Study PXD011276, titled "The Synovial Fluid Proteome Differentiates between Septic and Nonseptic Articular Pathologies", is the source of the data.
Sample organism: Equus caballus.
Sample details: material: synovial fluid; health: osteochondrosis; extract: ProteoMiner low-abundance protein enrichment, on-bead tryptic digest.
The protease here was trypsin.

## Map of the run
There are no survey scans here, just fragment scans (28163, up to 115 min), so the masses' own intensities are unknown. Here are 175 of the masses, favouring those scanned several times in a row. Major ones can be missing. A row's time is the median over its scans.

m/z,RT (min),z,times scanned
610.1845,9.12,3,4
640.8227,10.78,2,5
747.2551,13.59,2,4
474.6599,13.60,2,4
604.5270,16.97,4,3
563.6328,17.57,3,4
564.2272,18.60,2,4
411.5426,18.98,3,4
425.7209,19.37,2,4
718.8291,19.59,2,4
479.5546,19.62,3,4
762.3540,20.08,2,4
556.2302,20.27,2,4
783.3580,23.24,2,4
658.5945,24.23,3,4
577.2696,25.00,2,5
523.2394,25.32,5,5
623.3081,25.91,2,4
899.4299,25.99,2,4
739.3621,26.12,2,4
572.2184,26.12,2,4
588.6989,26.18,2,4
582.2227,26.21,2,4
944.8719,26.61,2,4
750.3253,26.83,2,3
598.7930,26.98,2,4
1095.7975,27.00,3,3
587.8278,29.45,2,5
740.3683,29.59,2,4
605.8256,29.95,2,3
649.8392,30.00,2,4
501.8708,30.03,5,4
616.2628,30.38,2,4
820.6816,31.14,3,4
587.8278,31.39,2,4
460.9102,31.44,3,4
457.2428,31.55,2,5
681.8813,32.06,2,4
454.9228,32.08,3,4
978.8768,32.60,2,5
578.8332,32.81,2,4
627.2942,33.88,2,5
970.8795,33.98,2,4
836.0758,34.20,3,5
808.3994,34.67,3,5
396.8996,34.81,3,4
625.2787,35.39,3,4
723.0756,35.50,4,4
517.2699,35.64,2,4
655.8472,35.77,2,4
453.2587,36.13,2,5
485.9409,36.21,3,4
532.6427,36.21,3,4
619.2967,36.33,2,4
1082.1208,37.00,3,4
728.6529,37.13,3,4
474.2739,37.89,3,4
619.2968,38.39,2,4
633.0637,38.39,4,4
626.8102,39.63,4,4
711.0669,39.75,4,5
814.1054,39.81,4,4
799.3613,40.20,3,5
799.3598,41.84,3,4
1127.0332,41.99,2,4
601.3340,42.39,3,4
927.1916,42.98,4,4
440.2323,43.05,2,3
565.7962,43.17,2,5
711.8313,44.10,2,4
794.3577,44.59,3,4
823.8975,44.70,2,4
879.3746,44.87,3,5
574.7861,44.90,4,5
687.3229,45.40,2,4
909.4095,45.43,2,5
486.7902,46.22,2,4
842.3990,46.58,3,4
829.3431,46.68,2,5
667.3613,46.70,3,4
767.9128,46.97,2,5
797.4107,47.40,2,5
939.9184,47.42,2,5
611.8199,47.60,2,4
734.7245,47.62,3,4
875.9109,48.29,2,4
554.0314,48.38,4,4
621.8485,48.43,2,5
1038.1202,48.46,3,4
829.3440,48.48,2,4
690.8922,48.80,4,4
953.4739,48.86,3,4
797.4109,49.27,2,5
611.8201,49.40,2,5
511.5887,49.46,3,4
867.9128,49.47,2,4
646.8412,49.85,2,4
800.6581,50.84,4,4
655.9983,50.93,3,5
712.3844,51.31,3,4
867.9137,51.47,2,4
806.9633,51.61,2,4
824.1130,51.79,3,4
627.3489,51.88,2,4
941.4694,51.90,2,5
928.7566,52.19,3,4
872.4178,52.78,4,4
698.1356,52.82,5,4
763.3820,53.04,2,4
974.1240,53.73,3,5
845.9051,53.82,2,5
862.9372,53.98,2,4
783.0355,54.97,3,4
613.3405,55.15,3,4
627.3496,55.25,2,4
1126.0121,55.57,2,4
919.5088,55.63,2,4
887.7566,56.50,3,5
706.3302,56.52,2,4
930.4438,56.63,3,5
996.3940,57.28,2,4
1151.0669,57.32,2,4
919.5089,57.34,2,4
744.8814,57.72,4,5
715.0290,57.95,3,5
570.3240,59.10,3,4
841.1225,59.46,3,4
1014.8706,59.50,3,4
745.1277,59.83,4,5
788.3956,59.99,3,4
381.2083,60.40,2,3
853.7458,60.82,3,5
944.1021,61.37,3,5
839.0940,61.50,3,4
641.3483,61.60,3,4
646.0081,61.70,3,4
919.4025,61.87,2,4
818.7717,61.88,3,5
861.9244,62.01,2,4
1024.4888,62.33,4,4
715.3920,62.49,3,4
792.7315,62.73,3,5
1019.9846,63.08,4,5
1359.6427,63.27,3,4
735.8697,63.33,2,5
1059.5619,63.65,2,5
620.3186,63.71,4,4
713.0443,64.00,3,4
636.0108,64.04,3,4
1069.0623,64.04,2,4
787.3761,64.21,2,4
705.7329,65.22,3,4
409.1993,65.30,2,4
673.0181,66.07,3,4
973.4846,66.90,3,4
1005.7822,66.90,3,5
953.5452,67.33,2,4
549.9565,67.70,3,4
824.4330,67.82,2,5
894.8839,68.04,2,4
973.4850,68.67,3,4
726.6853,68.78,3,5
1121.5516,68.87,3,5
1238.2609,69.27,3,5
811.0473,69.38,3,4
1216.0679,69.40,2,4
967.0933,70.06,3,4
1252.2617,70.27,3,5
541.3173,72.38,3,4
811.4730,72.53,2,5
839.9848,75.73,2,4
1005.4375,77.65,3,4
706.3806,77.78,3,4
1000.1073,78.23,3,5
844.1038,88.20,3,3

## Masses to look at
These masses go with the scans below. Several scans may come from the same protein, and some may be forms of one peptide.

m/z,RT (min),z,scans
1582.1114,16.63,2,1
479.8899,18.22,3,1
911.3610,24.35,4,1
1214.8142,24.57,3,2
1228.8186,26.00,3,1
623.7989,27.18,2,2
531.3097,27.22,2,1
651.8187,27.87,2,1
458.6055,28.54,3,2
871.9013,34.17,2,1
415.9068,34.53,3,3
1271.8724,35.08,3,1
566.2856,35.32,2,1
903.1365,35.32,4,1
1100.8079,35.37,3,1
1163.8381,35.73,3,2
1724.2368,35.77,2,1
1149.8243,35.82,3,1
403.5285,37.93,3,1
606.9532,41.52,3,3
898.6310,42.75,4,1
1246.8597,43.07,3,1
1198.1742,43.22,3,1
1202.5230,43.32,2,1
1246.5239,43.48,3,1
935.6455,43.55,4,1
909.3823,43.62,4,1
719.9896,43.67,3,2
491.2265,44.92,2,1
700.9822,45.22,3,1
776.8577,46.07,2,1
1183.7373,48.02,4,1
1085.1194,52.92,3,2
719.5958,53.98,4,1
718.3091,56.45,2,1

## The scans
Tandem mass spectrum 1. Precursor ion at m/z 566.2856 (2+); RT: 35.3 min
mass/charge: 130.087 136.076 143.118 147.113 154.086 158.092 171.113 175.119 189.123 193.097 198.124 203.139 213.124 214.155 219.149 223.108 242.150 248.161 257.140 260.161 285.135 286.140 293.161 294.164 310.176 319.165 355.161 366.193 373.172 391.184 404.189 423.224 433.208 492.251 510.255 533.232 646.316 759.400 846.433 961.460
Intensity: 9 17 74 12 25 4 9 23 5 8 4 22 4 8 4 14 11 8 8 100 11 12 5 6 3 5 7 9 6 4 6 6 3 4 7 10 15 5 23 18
Peaks accounted for:
- 175.119: y1
- 404.189: y3
- 533.232: y4
- 646.316: y5
- 759.400: y6
- 846.433: y7
- 961.460: y8
- 171.113: b1
- 286.140: b2
- 373.172: b3
- 158.092: y1-NH3
- 355.161: b3-H2O
- 143.118: a1
Proposed peptides:
- [Carbamidomethyl]-IDSLLENDR (strong)
From: Clusterin (CLU, Q29482)

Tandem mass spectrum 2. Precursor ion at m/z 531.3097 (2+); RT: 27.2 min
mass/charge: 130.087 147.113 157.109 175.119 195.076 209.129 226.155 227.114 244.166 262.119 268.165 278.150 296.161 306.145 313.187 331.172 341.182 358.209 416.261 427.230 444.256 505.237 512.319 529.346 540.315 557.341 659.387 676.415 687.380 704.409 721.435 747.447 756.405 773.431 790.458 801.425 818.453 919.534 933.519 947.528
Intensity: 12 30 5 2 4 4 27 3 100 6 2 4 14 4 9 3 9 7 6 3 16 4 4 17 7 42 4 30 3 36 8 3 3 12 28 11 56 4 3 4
Peaks accounted for:
- 147.113: y1
- 244.166: y2
- 358.209: y3
- 331.172: b3
- 444.256: b4
- 557.341: b5
- 704.409: b6
- 818.453: b7
- 130.087: y1-NH3
- 226.155: y2-H2O
- 341.182: y3-NH3
- 227.114: b2-NH3
- 427.230: b4-NH3
- 540.315: b5-NH3
- 687.380: b6-NH3
- 801.425: b7-NH3
- 416.261: a4
- 529.346: a5
- 676.415: a6
- 790.458: a7
- 262.119: FN internal
Proposed peptides:
- RSSLLFNPK (very strong)
From: Clusterin (CLU, Q29482)

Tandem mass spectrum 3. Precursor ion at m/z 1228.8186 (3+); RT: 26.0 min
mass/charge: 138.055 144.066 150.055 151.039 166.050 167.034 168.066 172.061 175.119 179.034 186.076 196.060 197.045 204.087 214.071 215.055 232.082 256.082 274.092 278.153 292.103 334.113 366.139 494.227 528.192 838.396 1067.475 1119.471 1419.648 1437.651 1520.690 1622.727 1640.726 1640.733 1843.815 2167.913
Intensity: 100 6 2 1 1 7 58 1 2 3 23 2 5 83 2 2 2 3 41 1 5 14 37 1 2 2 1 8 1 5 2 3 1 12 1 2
Peaks accounted for:
- 278.153: y2
- 494.227: y4
- 838.396: y7
- 1067.475: y9
- 138.055: HexNAc fragment oxonium
- 144.066: HexNAc fragment oxonium
- 168.066: HexNAc-2H2O oxonium
- 186.076: HexNAc-H2O oxonium
- 204.087: HexNAc oxonium
- 274.092: NeuAc-H2O oxonium
- 292.103: NeuAc oxonium
- 366.139: HexHexNAc oxonium
- 528.192: Hex2HexNAc oxonium
- 1437.651: Y0
- 1640.733: Y1
- 1843.815: Y2
- 2167.913: Y4
Proposed peptides:
- EGALN[Glycan:HexNAc5Hex4NeuAc2]DTKDSEMK with an M+1 precursor (strong)
From: Clusterin (CLU, Q29482)

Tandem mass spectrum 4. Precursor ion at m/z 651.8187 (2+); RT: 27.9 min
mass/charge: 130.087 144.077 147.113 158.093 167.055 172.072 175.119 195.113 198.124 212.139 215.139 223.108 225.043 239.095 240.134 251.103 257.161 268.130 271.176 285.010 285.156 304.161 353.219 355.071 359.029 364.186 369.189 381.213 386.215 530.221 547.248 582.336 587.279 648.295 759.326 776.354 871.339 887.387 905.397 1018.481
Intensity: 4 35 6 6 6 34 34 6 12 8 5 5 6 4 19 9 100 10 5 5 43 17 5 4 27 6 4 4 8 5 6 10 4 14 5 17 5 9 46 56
Peaks accounted for:
- 175.119: y1
- 304.161: y2
- 547.248: y4
- 648.295: y5
- 776.354: y6
- 905.397: y7
- 1018.481: y8
- 172.072: b1
- 285.156: b2
- 158.093: y1-NH3
- 530.221: y4-NH3
- 759.326: y6-NH3
- 887.387: y7-H2O
- 268.130: b2-NH3
- 381.213: b3-NH3
- 144.077: a1
- 257.161: a2
Proposed peptides:
- [Carbamidomethyl]-NLIEQTNEER (strong)
From: Clusterin (CLU, Q29482)

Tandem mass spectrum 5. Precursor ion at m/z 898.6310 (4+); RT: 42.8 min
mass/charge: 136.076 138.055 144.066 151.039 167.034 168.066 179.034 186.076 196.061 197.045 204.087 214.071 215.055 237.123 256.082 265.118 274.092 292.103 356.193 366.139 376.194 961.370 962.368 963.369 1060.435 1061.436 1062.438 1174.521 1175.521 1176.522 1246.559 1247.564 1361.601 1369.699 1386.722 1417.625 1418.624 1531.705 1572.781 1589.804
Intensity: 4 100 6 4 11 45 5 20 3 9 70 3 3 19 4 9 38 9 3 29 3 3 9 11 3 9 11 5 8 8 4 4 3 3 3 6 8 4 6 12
Peaks accounted for: nothing assigned
Proposed peptides: no confident match

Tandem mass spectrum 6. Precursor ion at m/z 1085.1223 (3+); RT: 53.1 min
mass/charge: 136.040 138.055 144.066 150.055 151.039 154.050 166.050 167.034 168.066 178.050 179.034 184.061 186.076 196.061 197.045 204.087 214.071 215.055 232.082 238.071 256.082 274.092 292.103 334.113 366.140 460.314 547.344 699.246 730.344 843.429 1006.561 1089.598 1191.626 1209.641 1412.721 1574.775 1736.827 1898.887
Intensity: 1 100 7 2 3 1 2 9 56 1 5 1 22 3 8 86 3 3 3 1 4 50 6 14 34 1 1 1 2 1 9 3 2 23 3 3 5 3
Peaks accounted for:
- 460.314: y4
- 547.344: y5
- 730.344: b7-NH3
- 843.429: b8-NH3
- 138.055: HexNAc fragment oxonium
- 144.066: HexNAc fragment oxonium
- 168.066: HexNAc-2H2O oxonium
- 186.076: HexNAc-H2O oxonium
- 204.087: HexNAc oxonium
- 274.092: NeuAc-H2O oxonium
- 292.103: NeuAc oxonium
- 366.140: HexHexNAc oxonium
- 1006.561: Y0
- 1209.641: Y1
- 1412.721: Y2
- 1574.775: Y3
- 1736.827: Y4
- 1898.887: Y5
Proposed peptides:
- MLN[Glycan:HexNAc5Hex4NeuAc2]TSSLLK with an M+1 precursor (strong)
From: Clusterin (CLU, Q29482)

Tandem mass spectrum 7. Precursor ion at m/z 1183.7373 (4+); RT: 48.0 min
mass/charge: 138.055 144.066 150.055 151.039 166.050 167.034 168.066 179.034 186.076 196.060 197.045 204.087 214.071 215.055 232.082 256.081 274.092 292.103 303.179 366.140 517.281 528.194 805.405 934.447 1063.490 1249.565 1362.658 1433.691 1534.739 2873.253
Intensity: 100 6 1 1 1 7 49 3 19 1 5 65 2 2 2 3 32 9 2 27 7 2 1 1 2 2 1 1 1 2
Peaks accounted for: nothing assigned
Proposed peptides: none found

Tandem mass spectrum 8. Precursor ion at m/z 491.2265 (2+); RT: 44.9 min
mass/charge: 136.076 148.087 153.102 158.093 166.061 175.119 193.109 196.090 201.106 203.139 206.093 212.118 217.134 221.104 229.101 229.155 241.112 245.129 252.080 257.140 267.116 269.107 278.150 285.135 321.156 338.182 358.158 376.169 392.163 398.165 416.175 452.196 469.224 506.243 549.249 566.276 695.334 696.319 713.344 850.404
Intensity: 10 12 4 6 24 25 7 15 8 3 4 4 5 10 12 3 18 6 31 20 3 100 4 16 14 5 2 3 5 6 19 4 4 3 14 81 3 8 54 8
Peaks accounted for:
- 175.119: y1
- 338.182: y2
- 469.224: y3
- 566.276: y4
- 713.344: y5
- 850.404: y6
- 269.107: b2
- 416.175: b3
- 158.093: y1-NH3
- 321.156: y2-NH3
- 452.196: y3-NH3
- 549.249: y4-NH3
- 696.319: y5-NH3
- 398.165: b3-H2O
- 241.112: a2
- 201.106: PM-CO internal
- 217.134: FP-CO internal
- 229.101: PM internal
- 245.129: FP internal
- 257.140: HF-CO internal
- 285.135: HF internal
- 376.169: FPM internal
- 392.163: PMY internal
- 136.076: imm. Y
Proposed peptides:
- MHFPMYR (very strong)
From: Clusterin (CLU, Q29482)

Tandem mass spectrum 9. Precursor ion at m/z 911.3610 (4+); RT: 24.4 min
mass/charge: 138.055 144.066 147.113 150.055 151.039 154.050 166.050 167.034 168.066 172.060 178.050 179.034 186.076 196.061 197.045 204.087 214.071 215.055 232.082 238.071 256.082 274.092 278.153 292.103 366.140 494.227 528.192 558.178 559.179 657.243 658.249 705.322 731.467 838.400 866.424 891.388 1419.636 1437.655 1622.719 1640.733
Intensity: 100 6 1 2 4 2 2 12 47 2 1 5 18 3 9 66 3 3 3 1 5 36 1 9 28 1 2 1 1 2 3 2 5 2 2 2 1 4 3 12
Peaks accounted for:
- 147.113: y1
- 278.153: y2
- 494.227: y4
- 838.400: y7
- 138.055: HexNAc fragment oxonium
- 144.066: HexNAc fragment oxonium
- 168.066: HexNAc-2H2O oxonium
- 186.076: HexNAc-H2O oxonium
- 204.087: HexNAc oxonium
- 274.092: NeuAc-H2O oxonium
- 292.103: NeuAc oxonium
- 366.140: HexHexNAc oxonium
- 528.192: Hex2HexNAc oxonium
- 657.243: HexHexNAcNeuAc oxonium
- 1437.655: Y0
- 1640.733: Y1
Proposed peptides:
- EGALN[Glycan:HexNAc4Hex5NeuAc2]DTKDSEMK (strong)
From: Clusterin (CLU, Q29482)

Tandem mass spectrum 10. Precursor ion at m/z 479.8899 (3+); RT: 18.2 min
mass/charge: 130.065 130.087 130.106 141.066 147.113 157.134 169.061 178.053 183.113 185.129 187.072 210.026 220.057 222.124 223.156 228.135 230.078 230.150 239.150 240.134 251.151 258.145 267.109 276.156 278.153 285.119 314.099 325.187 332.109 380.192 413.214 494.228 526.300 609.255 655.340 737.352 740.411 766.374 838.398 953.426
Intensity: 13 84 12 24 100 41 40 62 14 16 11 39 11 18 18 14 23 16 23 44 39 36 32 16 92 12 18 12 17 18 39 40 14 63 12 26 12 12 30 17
Peaks accounted for:
- 147.113: y1
- 278.153: y2
- 494.228: y4
- 609.255: y5
- 737.352: y6
- 838.398: y7
- 953.426: y8
- 187.072: b2
- 130.087: y1-NH3
- 169.061: b2-H2O
- 157.134: AL-CO internal
- 185.129: AL internal
- 228.135: LN internal
- 230.078: ND internal
- 230.150: TK internal
- 314.099: DSE-H2O internal
- 332.109: DSE internal
Proposed peptides:
- EGALNDTKDSEMK (very strong)
From: Clusterin (CLU, Q29482)

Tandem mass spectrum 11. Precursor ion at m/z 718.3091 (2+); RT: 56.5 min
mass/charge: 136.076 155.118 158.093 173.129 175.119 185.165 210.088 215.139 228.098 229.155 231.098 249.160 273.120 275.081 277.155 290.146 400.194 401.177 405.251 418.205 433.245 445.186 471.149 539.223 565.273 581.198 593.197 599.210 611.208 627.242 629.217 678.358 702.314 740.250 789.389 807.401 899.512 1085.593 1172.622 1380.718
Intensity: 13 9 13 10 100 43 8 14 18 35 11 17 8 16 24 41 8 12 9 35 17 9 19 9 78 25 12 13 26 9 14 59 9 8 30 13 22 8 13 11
Peaks accounted for:
- 175.119: y1
- 290.146: y2
- 418.205: y3
- 565.273: y4
- 678.358: y5
- 807.401: y6
- 629.217: b6
- 158.093: y1-NH3
- 273.120: y2-NH3
- 400.194: y3-H2O
- 401.177: y3-NH3
- 789.389: y6-H2O
- 228.098: b3-H2O
- 611.208: b6-H2O
- 740.250: b7-H2O
- 471.149: SIMD[Cation:Al] internal
Proposed peptides:
- ASSIMDELFQDR with an aluminium ion in place of three protons (+23.958 Da) (unlocalised) (strong)
From: Clusterin (CLU, Q29482)

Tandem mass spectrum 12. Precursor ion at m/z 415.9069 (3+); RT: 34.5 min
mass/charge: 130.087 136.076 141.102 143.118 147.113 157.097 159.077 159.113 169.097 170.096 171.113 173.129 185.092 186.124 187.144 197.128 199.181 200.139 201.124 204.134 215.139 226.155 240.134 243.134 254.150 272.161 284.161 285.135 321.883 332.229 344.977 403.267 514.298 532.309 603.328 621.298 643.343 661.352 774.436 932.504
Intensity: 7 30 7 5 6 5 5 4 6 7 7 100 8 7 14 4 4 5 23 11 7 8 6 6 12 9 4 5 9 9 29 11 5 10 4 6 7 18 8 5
Peaks accounted for:
- 147.113: y1
- 332.229: y2
- 403.267: y3
- 532.309: y4
- 661.352: y5
- 774.436: y6
- 932.504: y8
- 201.124: b2
- 130.087: y1-NH3
- 514.298: y4-H2O
- 643.343: y5-H2O
- 173.129: a2
- 143.118: LG-CO internal
- 159.077: GT internal
- 171.113: LG internal
- 187.144: TL-CO internal
- 197.128: TL-H2O internal
- 215.139: TL internal
- 243.134: LE internal
- 254.150: LGT-H2O internal
- 272.161: LGT internal
Proposed peptides:
- SLLGTLEEAK[Carbamidomethyl]K (moderate)
- SLLGTLEEAKK[Carbamidomethyl] (very weak)
From: Clusterin (CLU, Q29482), if the peptide is right

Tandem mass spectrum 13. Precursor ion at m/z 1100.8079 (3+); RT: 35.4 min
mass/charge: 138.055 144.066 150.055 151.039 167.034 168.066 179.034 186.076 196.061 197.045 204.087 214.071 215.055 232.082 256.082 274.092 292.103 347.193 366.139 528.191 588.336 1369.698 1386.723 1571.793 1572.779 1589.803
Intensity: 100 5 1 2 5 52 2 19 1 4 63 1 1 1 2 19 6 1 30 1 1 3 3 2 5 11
Peaks accounted for: nothing assigned
Proposed peptides: unassigned

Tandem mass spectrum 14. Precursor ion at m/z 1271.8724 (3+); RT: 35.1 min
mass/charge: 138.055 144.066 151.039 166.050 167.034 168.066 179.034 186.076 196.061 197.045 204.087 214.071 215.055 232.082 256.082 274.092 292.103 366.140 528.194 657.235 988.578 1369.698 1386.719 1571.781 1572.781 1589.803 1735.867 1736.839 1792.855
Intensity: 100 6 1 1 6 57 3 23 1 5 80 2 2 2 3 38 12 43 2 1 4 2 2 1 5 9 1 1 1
Peaks accounted for: nothing assigned
Proposed peptides: none found

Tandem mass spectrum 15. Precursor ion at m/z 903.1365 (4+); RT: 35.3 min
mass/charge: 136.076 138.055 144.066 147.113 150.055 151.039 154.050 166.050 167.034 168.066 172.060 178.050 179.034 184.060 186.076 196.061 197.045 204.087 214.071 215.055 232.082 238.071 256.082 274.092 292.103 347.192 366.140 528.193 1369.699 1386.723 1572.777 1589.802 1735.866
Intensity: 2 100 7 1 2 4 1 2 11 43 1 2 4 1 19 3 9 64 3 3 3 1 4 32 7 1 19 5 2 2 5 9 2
Peaks accounted for: nothing assigned
Proposed peptides: no peptide assigned

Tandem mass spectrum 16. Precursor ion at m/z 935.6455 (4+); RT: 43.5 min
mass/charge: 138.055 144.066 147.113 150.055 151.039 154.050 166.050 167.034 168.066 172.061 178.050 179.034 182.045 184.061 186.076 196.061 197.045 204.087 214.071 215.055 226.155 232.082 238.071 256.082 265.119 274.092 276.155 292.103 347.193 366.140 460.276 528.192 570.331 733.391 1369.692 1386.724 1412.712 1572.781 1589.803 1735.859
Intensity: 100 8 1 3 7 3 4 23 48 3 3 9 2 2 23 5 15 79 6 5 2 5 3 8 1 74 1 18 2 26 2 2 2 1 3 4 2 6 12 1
Peaks accounted for:
- 147.113: y1
- 276.155: y2
- 347.193: y3
- 460.276: y4
- 570.331: y5-H2O
- 138.055: HexNAc fragment oxonium
- 144.066: HexNAc fragment oxonium
- 168.066: HexNAc-2H2O oxonium
- 186.076: HexNAc-H2O oxonium
- 204.087: HexNAc oxonium
- 274.092: NeuAc-H2O oxonium
- 292.103: NeuAc oxonium
- 366.140: HexHexNAc oxonium
- 528.192: Hex2HexNAc oxonium
- 1386.724: Y0
- 1589.803: Y1
- 1735.859: Y1+Fuc
Proposed peptides:
- QELN[Glycan:HexNAc4Hex5Fuc1NeuAc2]NSLQLAEK with an M+2 precursor (strong)
From: Clusterin (CLU, Q29482)

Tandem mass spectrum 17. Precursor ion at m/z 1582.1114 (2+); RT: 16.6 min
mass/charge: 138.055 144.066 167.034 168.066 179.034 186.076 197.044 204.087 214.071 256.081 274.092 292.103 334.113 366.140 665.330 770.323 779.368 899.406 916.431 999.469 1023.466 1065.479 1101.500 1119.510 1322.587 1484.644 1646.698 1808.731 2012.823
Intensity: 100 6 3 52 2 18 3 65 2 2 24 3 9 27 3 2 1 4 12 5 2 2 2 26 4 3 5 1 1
Peaks accounted for:
- 665.330: y6
- 779.368: y7
- 770.323: b7
- 138.055: HexNAc fragment oxonium
- 144.066: HexNAc fragment oxonium
- 168.066: HexNAc-2H2O oxonium
- 186.076: HexNAc-H2O oxonium
- 204.087: HexNAc oxonium
- 274.092: NeuAc-H2O oxonium
- 292.103: NeuAc oxonium
- 366.140: HexHexNAc oxonium
- 916.431: Y0
- 1119.510: Y1
- 1322.587: Y2
- 1484.644: Y3
- 1646.698: Y4
- 1808.731: Y5
Proposed peptides:
- HN[Glycan:HexNAc5Hex4NeuAc2]STGC[Carbamidomethyl]LK with an M+1 precursor (strong)
From: Clusterin (CLU, Q29482)

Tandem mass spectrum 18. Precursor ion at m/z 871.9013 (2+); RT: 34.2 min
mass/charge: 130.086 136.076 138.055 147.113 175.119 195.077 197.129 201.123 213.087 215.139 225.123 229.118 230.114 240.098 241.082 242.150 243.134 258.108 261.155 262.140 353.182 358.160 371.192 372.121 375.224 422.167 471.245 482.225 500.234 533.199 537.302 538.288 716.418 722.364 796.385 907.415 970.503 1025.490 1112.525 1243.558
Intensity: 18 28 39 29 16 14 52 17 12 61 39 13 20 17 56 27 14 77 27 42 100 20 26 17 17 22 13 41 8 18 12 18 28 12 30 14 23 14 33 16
Peaks accounted for:
- 147.113: y1
- 262.140: y2
- 375.224: y3
- 538.288: y4
- 796.385: y7
- 1025.490: y9
- 1112.525: y10
- 1243.558: y11
- 243.134: b2
- 371.192: b3
- 500.234: b4
- 130.086: y1-NH3
- 907.415: y8-NH3
- 225.123: b2-H2O
- 353.182: b3-H2O
- 482.225: b4-H2O
- 215.139: a2
- 201.123: IN[Deamidated]-CO internal
- 229.118: IN[Deamidated] internal
- 230.114: TQ internal
- 240.098: QE-H2O internal
- 242.150: LQ internal
- 258.108: QE internal
- 422.167: GSNY internal
- 136.076: imm. Y
Proposed peptides:
- ELQEMSTQGSNYIN[Deamidated]K (strong)
From: Clusterin (CLU, Q29482)

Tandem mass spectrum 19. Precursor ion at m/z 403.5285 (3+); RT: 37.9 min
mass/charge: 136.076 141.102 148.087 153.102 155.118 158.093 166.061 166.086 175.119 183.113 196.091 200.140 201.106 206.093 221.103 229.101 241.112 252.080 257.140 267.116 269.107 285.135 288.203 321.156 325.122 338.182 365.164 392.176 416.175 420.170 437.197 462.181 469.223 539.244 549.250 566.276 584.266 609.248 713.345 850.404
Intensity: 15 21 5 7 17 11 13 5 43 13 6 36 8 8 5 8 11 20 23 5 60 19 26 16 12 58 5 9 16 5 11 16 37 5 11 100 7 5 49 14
Against scan 8, this peptide measures about 227.13 Da heavier. Shared peaks include scan 8's y1, y2, y3, y4, y5 and y6.
Peaks accounted for:
- 175.119: y1
- 338.182: y2
- 469.223: y3
- 566.276: y4
- 713.345: y5
- 850.404: y6
- 158.093: y1-NH3
- 321.156: y2-NH3
- 549.250: y4-NH3
- 200.140: a2
- 201.106: PM-CO internal
- 229.101: PM internal
- 241.112: MH-CO internal
- 257.140: HF-CO internal
- 269.107: MH internal
- 285.135: HF internal
- 416.175: MHF internal
- 136.076: imm. Y
Proposed peptides:
- NIMHFPMYR (very strong)
From: Clusterin (CLU, Q29482)

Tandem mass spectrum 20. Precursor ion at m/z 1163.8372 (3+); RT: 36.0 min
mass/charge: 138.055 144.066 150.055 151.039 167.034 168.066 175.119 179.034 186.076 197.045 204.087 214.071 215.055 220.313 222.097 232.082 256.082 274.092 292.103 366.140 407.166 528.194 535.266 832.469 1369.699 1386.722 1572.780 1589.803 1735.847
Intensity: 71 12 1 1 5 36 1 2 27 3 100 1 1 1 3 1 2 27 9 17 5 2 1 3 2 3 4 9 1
Peaks accounted for: nothing assigned
Proposed peptides: none found

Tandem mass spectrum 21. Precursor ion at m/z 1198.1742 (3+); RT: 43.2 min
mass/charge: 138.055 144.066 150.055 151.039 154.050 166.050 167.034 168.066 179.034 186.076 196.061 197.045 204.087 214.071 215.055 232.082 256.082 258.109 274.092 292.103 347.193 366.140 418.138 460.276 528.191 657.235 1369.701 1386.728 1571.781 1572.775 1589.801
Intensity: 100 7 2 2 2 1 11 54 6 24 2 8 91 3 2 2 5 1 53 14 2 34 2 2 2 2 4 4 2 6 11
Peaks accounted for:
- 347.193: y3
- 460.276: y4
- 258.109: b2
- 138.055: HexNAc fragment oxonium
- 144.066: HexNAc fragment oxonium
- 168.066: HexNAc-2H2O oxonium
- 186.076: HexNAc-H2O oxonium
- 204.087: HexNAc oxonium
- 274.092: NeuAc-H2O oxonium
- 292.103: NeuAc oxonium
- 366.140: HexHexNAc oxonium
- 528.191: Hex2HexNAc oxonium
- 657.235: HexHexNAcNeuAc oxonium
- 1386.728: Y0
- 1589.801: Y1
Proposed peptides:
- QELN[Glycan:HexNAc4Hex5NeuAc2]NSLQLAEK with an M+1 precursor (strong)
From: Clusterin (CLU, Q29482)

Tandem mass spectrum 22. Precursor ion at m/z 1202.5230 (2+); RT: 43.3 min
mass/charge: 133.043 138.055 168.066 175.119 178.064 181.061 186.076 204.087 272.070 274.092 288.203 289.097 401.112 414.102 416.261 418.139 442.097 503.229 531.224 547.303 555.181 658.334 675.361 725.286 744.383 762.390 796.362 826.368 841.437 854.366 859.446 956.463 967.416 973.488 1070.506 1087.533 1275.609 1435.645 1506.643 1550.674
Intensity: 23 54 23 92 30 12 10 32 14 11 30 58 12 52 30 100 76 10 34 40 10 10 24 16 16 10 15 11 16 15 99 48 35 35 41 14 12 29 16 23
Peaks accounted for:
- 175.119: y1
- 288.203: y2
- 416.261: y3
- 547.303: y4
- 675.361: y5
- 762.390: y6
- 859.446: y7
- 973.488: y8
- 1087.533: y9
- 1275.609: y11
- 1435.645: y12
- 1550.674: y13
- 289.097: b2
- 442.097: b3
- 555.181: b4
- 854.366: b7
- 658.334: y5-NH3
- 744.383: y6-H2O
- 841.437: y7-H2O
- 956.463: y8-NH3
- 1070.506: y9-NH3
- 272.070: b2-NH3
- 133.043: a1
- 414.102: a3
- 826.368: a7
Proposed peptides:
- C[Carbamidomethyl]QEILSVDC[Carbamidomethyl]STNNPSQMQLR + an aluminium ion in place of three protons (+23.958 Da) (site open) (strong)
From: Clusterin (CLU, Q29482)

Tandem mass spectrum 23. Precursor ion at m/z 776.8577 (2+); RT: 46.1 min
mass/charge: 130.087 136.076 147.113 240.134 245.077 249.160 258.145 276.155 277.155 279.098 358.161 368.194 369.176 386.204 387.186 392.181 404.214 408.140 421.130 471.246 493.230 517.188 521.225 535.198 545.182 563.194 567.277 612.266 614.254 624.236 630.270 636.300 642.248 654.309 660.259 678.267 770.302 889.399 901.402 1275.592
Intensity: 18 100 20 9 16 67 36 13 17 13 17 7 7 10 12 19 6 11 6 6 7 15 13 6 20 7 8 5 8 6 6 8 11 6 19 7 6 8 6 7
Peaks accounted for:
- 147.113: y1
- 276.155: y2
- 404.214: y3
- 567.277: y4
- 654.309: y5
- 277.155: b2
- 392.181: b3
- 545.182: b4
- 130.087: y1-NH3
- 258.145: y2-H2O
- 386.204: y3-H2O
- 387.186: y3-NH3
- 636.300: y5-H2O
- 630.270: y10-NH3++
- 249.160: a2
- 517.188: a4
- 279.098: YD internal
- 136.076: imm. Y
Proposed peptides:
- LYDELLQSYQEK + an aluminium ion in place of three protons (+23.958 Da) (site open) (strong)
From: Clusterin (CLU, Q29482)

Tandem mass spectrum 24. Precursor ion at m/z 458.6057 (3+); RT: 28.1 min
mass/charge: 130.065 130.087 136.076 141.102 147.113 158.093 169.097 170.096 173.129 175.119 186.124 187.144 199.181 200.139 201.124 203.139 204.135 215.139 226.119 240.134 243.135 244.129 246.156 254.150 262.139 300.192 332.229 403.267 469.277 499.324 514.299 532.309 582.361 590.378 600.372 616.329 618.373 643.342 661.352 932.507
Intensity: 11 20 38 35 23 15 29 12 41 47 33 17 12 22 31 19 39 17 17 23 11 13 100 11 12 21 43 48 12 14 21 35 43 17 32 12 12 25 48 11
Peaks accounted for:
- 147.113: y1
- 332.229: y2
- 403.267: y3
- 532.309: y4
- 661.352: y5
- 932.507: y8
- 499.324: b5
- 600.372: b6
- 130.087: y1-NH3
- 514.299: y4-H2O
- 643.342: y5-H2O
- 582.361: b6-H2O
Proposed peptides:
- KSLLGTLEEAK[Carbamidomethyl]K (moderate)
From: Clusterin (CLU, Q29482), if the peptide is right

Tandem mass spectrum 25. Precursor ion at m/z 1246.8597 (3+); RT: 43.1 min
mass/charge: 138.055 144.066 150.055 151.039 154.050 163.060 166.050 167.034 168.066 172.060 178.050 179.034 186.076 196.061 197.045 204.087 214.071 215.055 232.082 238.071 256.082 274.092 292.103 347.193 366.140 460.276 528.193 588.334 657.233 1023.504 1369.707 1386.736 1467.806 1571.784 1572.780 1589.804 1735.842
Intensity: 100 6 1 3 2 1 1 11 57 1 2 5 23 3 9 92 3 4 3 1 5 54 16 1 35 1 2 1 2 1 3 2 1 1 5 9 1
Peaks accounted for:
- 347.193: y3
- 460.276: y4
- 588.334: y5
- 1023.504: b9-NH3
- 138.055: HexNAc fragment oxonium
- 144.066: HexNAc fragment oxonium
- 168.066: HexNAc-2H2O oxonium
- 186.076: HexNAc-H2O oxonium
- 204.087: HexNAc oxonium
- 274.092: NeuAc-H2O oxonium
- 292.103: NeuAc oxonium
- 366.140: HexHexNAc oxonium
- 528.193: Hex2HexNAc oxonium
- 657.233: HexHexNAcNeuAc oxonium
- 1386.736: Y0
- 1589.804: Y1
- 1735.842: Y1+Fuc
Proposed peptides:
- QELN[Glycan:HexNAc4Hex5Fuc1NeuAc2]NSLQLAEK with an M+1 precursor (strong)
From: Clusterin (CLU, Q29482)

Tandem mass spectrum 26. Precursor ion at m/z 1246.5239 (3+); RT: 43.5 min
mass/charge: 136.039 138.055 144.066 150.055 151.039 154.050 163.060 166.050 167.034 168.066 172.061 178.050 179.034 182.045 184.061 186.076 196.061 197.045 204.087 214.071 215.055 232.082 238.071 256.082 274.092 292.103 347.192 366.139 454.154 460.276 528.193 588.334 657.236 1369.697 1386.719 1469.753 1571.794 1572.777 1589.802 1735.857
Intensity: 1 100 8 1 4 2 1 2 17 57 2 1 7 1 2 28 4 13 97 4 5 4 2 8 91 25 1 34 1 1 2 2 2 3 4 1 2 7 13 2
Peaks accounted for:
- 347.192: y3
- 460.276: y4
- 588.334: y5
- 138.055: HexNAc fragment oxonium
- 144.066: HexNAc fragment oxonium
- 168.066: HexNAc-2H2O oxonium
- 186.076: HexNAc-H2O oxonium
- 204.087: HexNAc oxonium
- 274.092: NeuAc-H2O oxonium
- 292.103: NeuAc oxonium
- 366.139: HexHexNAc oxonium
- 528.193: Hex2HexNAc oxonium
- 657.236: HexHexNAcNeuAc oxonium
- 1386.719: Y0
- 1589.802: Y1
- 1735.857: Y1+Fuc
Proposed peptides:
- QELN[Glycan:HexNAc4Hex5Fuc1NeuAc2]NSLQLAEK (strong)
From: Clusterin (CLU, Q29482)

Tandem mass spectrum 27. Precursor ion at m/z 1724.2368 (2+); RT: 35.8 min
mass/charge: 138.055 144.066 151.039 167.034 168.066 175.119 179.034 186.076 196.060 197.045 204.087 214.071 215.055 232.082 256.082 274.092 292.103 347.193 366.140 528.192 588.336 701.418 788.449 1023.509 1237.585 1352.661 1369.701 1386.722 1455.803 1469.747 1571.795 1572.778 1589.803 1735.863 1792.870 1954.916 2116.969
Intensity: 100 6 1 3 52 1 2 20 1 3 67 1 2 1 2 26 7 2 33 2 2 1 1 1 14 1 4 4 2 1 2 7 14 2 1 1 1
Peaks accounted for:
- 347.193: y3
- 588.336: y5
- 701.418: y6
- 788.449: y7
- 1023.509: b9-NH3
- 138.055: HexNAc fragment oxonium
- 144.066: HexNAc fragment oxonium
- 168.066: HexNAc-2H2O oxonium
- 186.076: HexNAc-H2O oxonium
- 204.087: HexNAc oxonium
- 274.092: NeuAc-H2O oxonium
- 292.103: NeuAc oxonium
- 366.140: HexHexNAc oxonium
- 528.192: Hex2HexNAc oxonium
- 1386.722: Y0
- 1589.803: Y1
- 1735.863: Y1+Fuc
- 1792.870: Y2
- 1954.916: Y3
- 2116.969: Y4
Proposed peptides:
- QELN[Glycan:HexNAc4Hex5Fuc1NeuAc1]NSLQLAEK with an M+1 precursor (strong)
From: Clusterin (CLU, Q29482)

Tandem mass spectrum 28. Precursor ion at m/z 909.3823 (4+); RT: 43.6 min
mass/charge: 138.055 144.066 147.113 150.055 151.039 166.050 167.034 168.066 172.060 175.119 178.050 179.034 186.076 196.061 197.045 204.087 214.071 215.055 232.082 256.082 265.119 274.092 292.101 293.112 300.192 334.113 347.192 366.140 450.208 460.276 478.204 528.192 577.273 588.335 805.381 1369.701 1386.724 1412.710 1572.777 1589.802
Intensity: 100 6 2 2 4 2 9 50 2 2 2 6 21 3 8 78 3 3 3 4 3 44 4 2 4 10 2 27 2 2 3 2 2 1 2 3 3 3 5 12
Peaks accounted for:
- 147.113: y1
- 347.192: y3
- 460.276: y4
- 588.335: y5
- 138.055: HexNAc fragment oxonium
- 144.066: HexNAc fragment oxonium
- 168.066: HexNAc-2H2O oxonium
- 186.076: HexNAc-H2O oxonium
- 204.087: HexNAc oxonium
- 274.092: NeuAc-H2O oxonium
- 292.101: NeuAc oxonium
- 366.140: HexHexNAc oxonium
- 528.192: Hex2HexNAc oxonium
- 1386.724: Y0
- 1589.802: Y1
Proposed peptides:
- QELN[Glycan:HexNAc5Hex4NeuAc2]NSLQLAEK with an M+2 precursor (strong)
From: Clusterin (CLU, Q29482)

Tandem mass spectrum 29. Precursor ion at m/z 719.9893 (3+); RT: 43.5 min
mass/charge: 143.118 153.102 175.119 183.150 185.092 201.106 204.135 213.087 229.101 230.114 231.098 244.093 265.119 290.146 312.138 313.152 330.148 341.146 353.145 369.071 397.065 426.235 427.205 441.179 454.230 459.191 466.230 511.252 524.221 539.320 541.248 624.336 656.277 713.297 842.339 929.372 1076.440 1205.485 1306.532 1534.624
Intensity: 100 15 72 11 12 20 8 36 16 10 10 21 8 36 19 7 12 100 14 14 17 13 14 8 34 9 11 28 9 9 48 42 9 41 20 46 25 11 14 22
Peaks accounted for:
- 175.119: y1
- 290.146: y2
- 427.205: y3
- 541.248: y4
- 656.277: y5
- 713.297: y6
- 842.339: y7
- 929.372: y8
- 1076.440: y9
- 1205.485: y10
- 1306.532: y11
- 1534.624: y13
- 511.252: b4
- 624.336: b5
- 524.221: y4-NH3
- 143.118: a1
- 185.092: PD-CO internal
- 201.106: PM-CO internal
- 213.087: PD internal
- 229.101: PM internal
- 231.098: TE internal
- 244.093: DQ internal
- 312.138: PMT-H2O internal
- 330.148: PMT internal
- 341.146: PDQ internal
- 454.230: PDQL internal
- 459.191: PMTE internal
Proposed peptides:
- [Carbamidomethyl]-LPDQLPMTEFSEGDNHDR (moderate)
From: Clusterin (CLU, Q29482), if the peptide is right

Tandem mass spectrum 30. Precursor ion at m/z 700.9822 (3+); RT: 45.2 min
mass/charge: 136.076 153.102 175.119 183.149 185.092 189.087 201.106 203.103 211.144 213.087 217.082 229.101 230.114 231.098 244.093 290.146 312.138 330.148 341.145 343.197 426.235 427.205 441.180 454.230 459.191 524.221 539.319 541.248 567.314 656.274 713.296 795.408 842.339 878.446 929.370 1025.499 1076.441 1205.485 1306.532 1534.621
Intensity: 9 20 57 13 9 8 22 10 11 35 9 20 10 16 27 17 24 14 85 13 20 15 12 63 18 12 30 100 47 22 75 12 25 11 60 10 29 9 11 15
Peaks accounted for:
- 175.119: y1
- 290.146: y2
- 427.205: y3
- 541.248: y4
- 656.274: y5
- 713.296: y6
- 842.339: y7
- 929.370: y8
- 1076.441: y9
- 1205.485: y10
- 1306.532: y11
- 1534.621: y13
- 211.144: b2
- 454.230: b4
- 567.314: b5
- 795.408: b7
- 1025.499: b9
- 524.221: y4-NH3
- 878.446: b8-H2O
- 183.149: a2
- 426.235: a4
- 539.319: a5
- 185.092: PD-CO internal
- 189.087: SE-CO internal
- 201.106: PM-CO internal
- 203.103: TE-CO internal
- 213.087: PD internal
- 217.082: SE internal
- 229.101: PM internal
- 231.098: TE internal
- 244.093: DQ internal
- 312.138: PMT-H2O internal
- 330.148: PMT internal
- 341.145: PDQ internal
- 459.191: PMTE internal
Proposed peptides:
- LPDQLPMTEFSEGDNHDR (very strong)
From: Clusterin (CLU, Q29482)

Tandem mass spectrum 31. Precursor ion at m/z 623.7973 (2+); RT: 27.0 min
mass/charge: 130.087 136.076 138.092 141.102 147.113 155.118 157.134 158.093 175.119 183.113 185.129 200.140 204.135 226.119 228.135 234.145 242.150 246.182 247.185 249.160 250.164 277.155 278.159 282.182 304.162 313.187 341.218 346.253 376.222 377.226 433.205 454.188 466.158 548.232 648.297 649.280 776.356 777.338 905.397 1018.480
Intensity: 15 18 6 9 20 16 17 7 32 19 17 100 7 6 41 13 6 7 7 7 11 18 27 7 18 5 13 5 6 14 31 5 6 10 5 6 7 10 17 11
Peaks accounted for:
- 175.119: y1
- 304.162: y2
- 433.205: y3
- 548.232: y4
- 649.280: y5
- 777.338: y6
- 228.135: b2
- 341.218: b3
- 158.093: y1-NH3
- 200.140: a2
Proposed peptides:
- NLIEQTN[Deamidated]EER (weak)
- NLIEQTNEER with an M+1 precursor (weak)
From: Clusterin (CLU, Q29482)

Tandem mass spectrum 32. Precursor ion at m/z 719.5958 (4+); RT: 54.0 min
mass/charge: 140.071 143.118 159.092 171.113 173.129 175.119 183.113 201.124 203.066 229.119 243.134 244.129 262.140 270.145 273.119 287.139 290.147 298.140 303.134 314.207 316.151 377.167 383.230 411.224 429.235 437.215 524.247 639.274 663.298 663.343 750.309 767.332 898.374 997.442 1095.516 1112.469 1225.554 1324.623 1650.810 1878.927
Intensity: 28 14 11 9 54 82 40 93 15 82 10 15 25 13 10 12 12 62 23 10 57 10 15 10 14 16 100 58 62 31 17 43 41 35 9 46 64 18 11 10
Peaks accounted for:
- 175.119: y1
- 290.147: y2
- 437.215: y3
- 524.247: y4
- 639.274: y5
- 767.332: y6
- 898.374: y7
- 997.442: y8
- 1112.469: y9
- 1225.554: y10
- 1324.623: y11
- 229.119: b2
- 316.151: b3
- 429.235: b4
- 1650.810: b14
- 1878.927: b16
- 273.119: y2-NH3
- 750.309: y6-NH3
- 298.140: b3-H2O
- 411.224: b4-H2O
- 201.124: a2
- 203.066: DS internal
- 243.134: LE internal
- 314.207: SLL internal
Proposed peptides:
- IDSLLEN[Deamidated]DRQQTHVLDVMQDSFDR (very weak)
- IDSLLENDRQQ[Deamidated]THVLDVMQDSFDR (very weak)
- IDSLLENDRQ[Deamidated]QTHVLDVMQDSFDR (very weak)
- IDSLLENDR[Deamidated]QQTHVLDVMQDSFDR (very weak)
From: Clusterin (CLU, Q29482)

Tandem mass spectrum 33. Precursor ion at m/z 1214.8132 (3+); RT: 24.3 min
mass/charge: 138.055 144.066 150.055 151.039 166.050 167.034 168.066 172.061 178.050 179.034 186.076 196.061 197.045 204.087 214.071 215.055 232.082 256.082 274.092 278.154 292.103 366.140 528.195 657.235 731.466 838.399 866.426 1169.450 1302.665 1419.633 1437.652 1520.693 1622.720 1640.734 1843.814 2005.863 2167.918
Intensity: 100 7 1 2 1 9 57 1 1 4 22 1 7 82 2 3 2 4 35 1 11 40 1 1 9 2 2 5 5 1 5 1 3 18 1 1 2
Peaks accounted for: nothing assigned
Proposed peptides: not identified

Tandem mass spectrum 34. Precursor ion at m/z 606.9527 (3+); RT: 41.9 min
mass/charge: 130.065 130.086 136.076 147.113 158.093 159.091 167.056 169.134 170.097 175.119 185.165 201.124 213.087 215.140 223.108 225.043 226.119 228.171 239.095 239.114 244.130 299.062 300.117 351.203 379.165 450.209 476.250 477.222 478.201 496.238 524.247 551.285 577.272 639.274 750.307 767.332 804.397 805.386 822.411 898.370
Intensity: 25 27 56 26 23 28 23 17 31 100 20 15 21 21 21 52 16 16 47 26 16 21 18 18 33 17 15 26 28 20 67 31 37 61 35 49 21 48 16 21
Peaks accounted for:
- 175.119: y1
- 524.247: y4
- 639.274: y5
- 767.332: y6
- 898.370: y7
- 822.411: b7
- 158.093: y1-NH3
- 750.307: y6-NH3
- 239.114: b2-H2O
- 477.222: b4-H2O
- 478.201: b4-NH3
- 577.272: b5-NH3
- 804.397: b7-H2O
- 805.386: b7-NH3
Proposed peptides:
- QQTHVLDVMQDSFDR (strong)
From: Clusterin (CLU, Q29482)

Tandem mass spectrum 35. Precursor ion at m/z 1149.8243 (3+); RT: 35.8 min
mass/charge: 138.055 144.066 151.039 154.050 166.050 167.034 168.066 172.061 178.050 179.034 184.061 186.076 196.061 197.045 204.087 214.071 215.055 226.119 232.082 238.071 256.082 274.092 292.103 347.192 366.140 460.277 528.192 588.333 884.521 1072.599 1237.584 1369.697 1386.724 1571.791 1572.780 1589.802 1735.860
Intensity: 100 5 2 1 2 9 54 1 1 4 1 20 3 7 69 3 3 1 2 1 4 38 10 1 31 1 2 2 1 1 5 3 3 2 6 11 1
Peaks accounted for:
- 347.192: y3
- 460.277: y4
- 588.333: y5
- 138.055: HexNAc fragment oxonium
- 144.066: HexNAc fragment oxonium
- 168.066: HexNAc-2H2O oxonium
- 186.076: HexNAc-H2O oxonium
- 204.087: HexNAc oxonium
- 274.092: NeuAc-H2O oxonium
- 292.103: NeuAc oxonium
- 366.140: HexHexNAc oxonium
- 528.192: Hex2HexNAc oxonium
- 1386.724: Y0
- 1589.802: Y1
- 1735.860: Y1+Fuc
Proposed peptides:
- QELN[Glycan:HexNAc4Hex5Fuc1NeuAc1]NSLQLAEK with an M+1 precursor (strong)
From: Clusterin (CLU, Q29482)

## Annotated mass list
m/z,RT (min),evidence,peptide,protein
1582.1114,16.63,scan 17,HN[Glycan:HexNAc5Hex4NeuAc2]STGC[Carbamidomethyl]LK with an M+1 precursor,CLU
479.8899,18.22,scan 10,EGALNDTKDSEMK,CLU
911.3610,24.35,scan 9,EGALN[Glycan:HexNAc4Hex5NeuAc2]DTKDSEMK,CLU
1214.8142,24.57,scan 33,not assigned,-
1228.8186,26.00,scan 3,EGALN[Glycan:HexNAc5Hex4NeuAc2]DTKDSEMK with an M+1 precursor,CLU
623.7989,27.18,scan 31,NLIEQTN[Deamidated]EER (uncertain),CLU
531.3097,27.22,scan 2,RSSLLFNPK,CLU
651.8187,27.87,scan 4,[Carbamidomethyl]-NLIEQTNEER,CLU
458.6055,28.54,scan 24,KSLLGTLEEAK[Carbamidomethyl]K (uncertain),"CLU, if the peptide is right"
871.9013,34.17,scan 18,ELQEMSTQGSNYIN[Deamidated]K,CLU
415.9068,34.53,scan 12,SLLGTLEEAK[Carbamidomethyl]K (uncertain),"CLU, if the peptide is right"
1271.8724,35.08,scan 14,not assigned,-
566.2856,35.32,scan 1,[Carbamidomethyl]-IDSLLENDR,CLU
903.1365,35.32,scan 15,not assigned,-
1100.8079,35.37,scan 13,not assigned,-
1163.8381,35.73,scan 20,not assigned,-
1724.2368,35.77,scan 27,QELN[Glycan:HexNAc4Hex5Fuc1NeuAc1]NSLQLAEK with an M+1 precursor,CLU
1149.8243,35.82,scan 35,QELN[Glycan:HexNAc4Hex5Fuc1NeuAc1]NSLQLAEK with an M+1 precursor,CLU
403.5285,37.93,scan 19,NIMHFPMYR,CLU
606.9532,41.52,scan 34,QQTHVLDVMQDSFDR,CLU
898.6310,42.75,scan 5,not assigned,-
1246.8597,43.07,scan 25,QELN[Glycan:HexNAc4Hex5Fuc1NeuAc2]NSLQLAEK with an M+1 precursor,CLU
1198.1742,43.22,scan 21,QELN[Glycan:HexNAc4Hex5NeuAc2]NSLQLAEK with an M+1 precursor,CLU
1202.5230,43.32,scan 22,C[Carbamidomethyl]QEILSVDC[Carbamidomethyl]STNNPSQMQLR with an aluminium ion in place of three protons (+23.958 Da); the site is not settled,CLU
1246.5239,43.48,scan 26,QELN[Glycan:HexNAc4Hex5Fuc1NeuAc2]NSLQLAEK,CLU
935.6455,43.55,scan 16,QELN[Glycan:HexNAc4Hex5Fuc1NeuAc2]NSLQLAEK with an M+2 precursor,CLU
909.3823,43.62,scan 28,QELN[Glycan:HexNAc5Hex4NeuAc2]NSLQLAEK with an M+2 precursor,CLU
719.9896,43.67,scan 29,[Carbamidomethyl]-LPDQLPMTEFSEGDNHDR (uncertain),"CLU, if the peptide is right"
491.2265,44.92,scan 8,MHFPMYR,CLU
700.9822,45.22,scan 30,LPDQLPMTEFSEGDNHDR,CLU
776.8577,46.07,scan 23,LYDELLQSYQEK with an aluminium ion in place of three protons (+23.958 Da) (unlocalised),CLU
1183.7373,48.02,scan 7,not assigned,-
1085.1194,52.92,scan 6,MLN[Glycan:HexNAc5Hex4NeuAc2]TSSLLK with an M+1 precursor,CLU
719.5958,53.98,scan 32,IDSLLEN[Deamidated]DRQQTHVLDVMQDSFDR (site uncertain),CLU
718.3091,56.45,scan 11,ASSIMDELFQDR with an aluminium ion in place of three protons (+23.958 Da) (unlocalised),CLU

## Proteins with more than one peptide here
- Scans 1, 2, 3, 4, 6, 8, 9, 10, 11, 16, 17, 18, 19, 21, 22, 23, 25, 26, 27, 28, 30, 31, 32, 34 and 35: 16 peptides of Clusterin (CLU, Q29482). These scans cover residues 29-43, 57-66, 81-93, 158-193, 214-222, 228-236, 265-282, 290-297, 305-336 and 340-360 of its 449 residues. Scans 12, 24 and 29 may belong here too.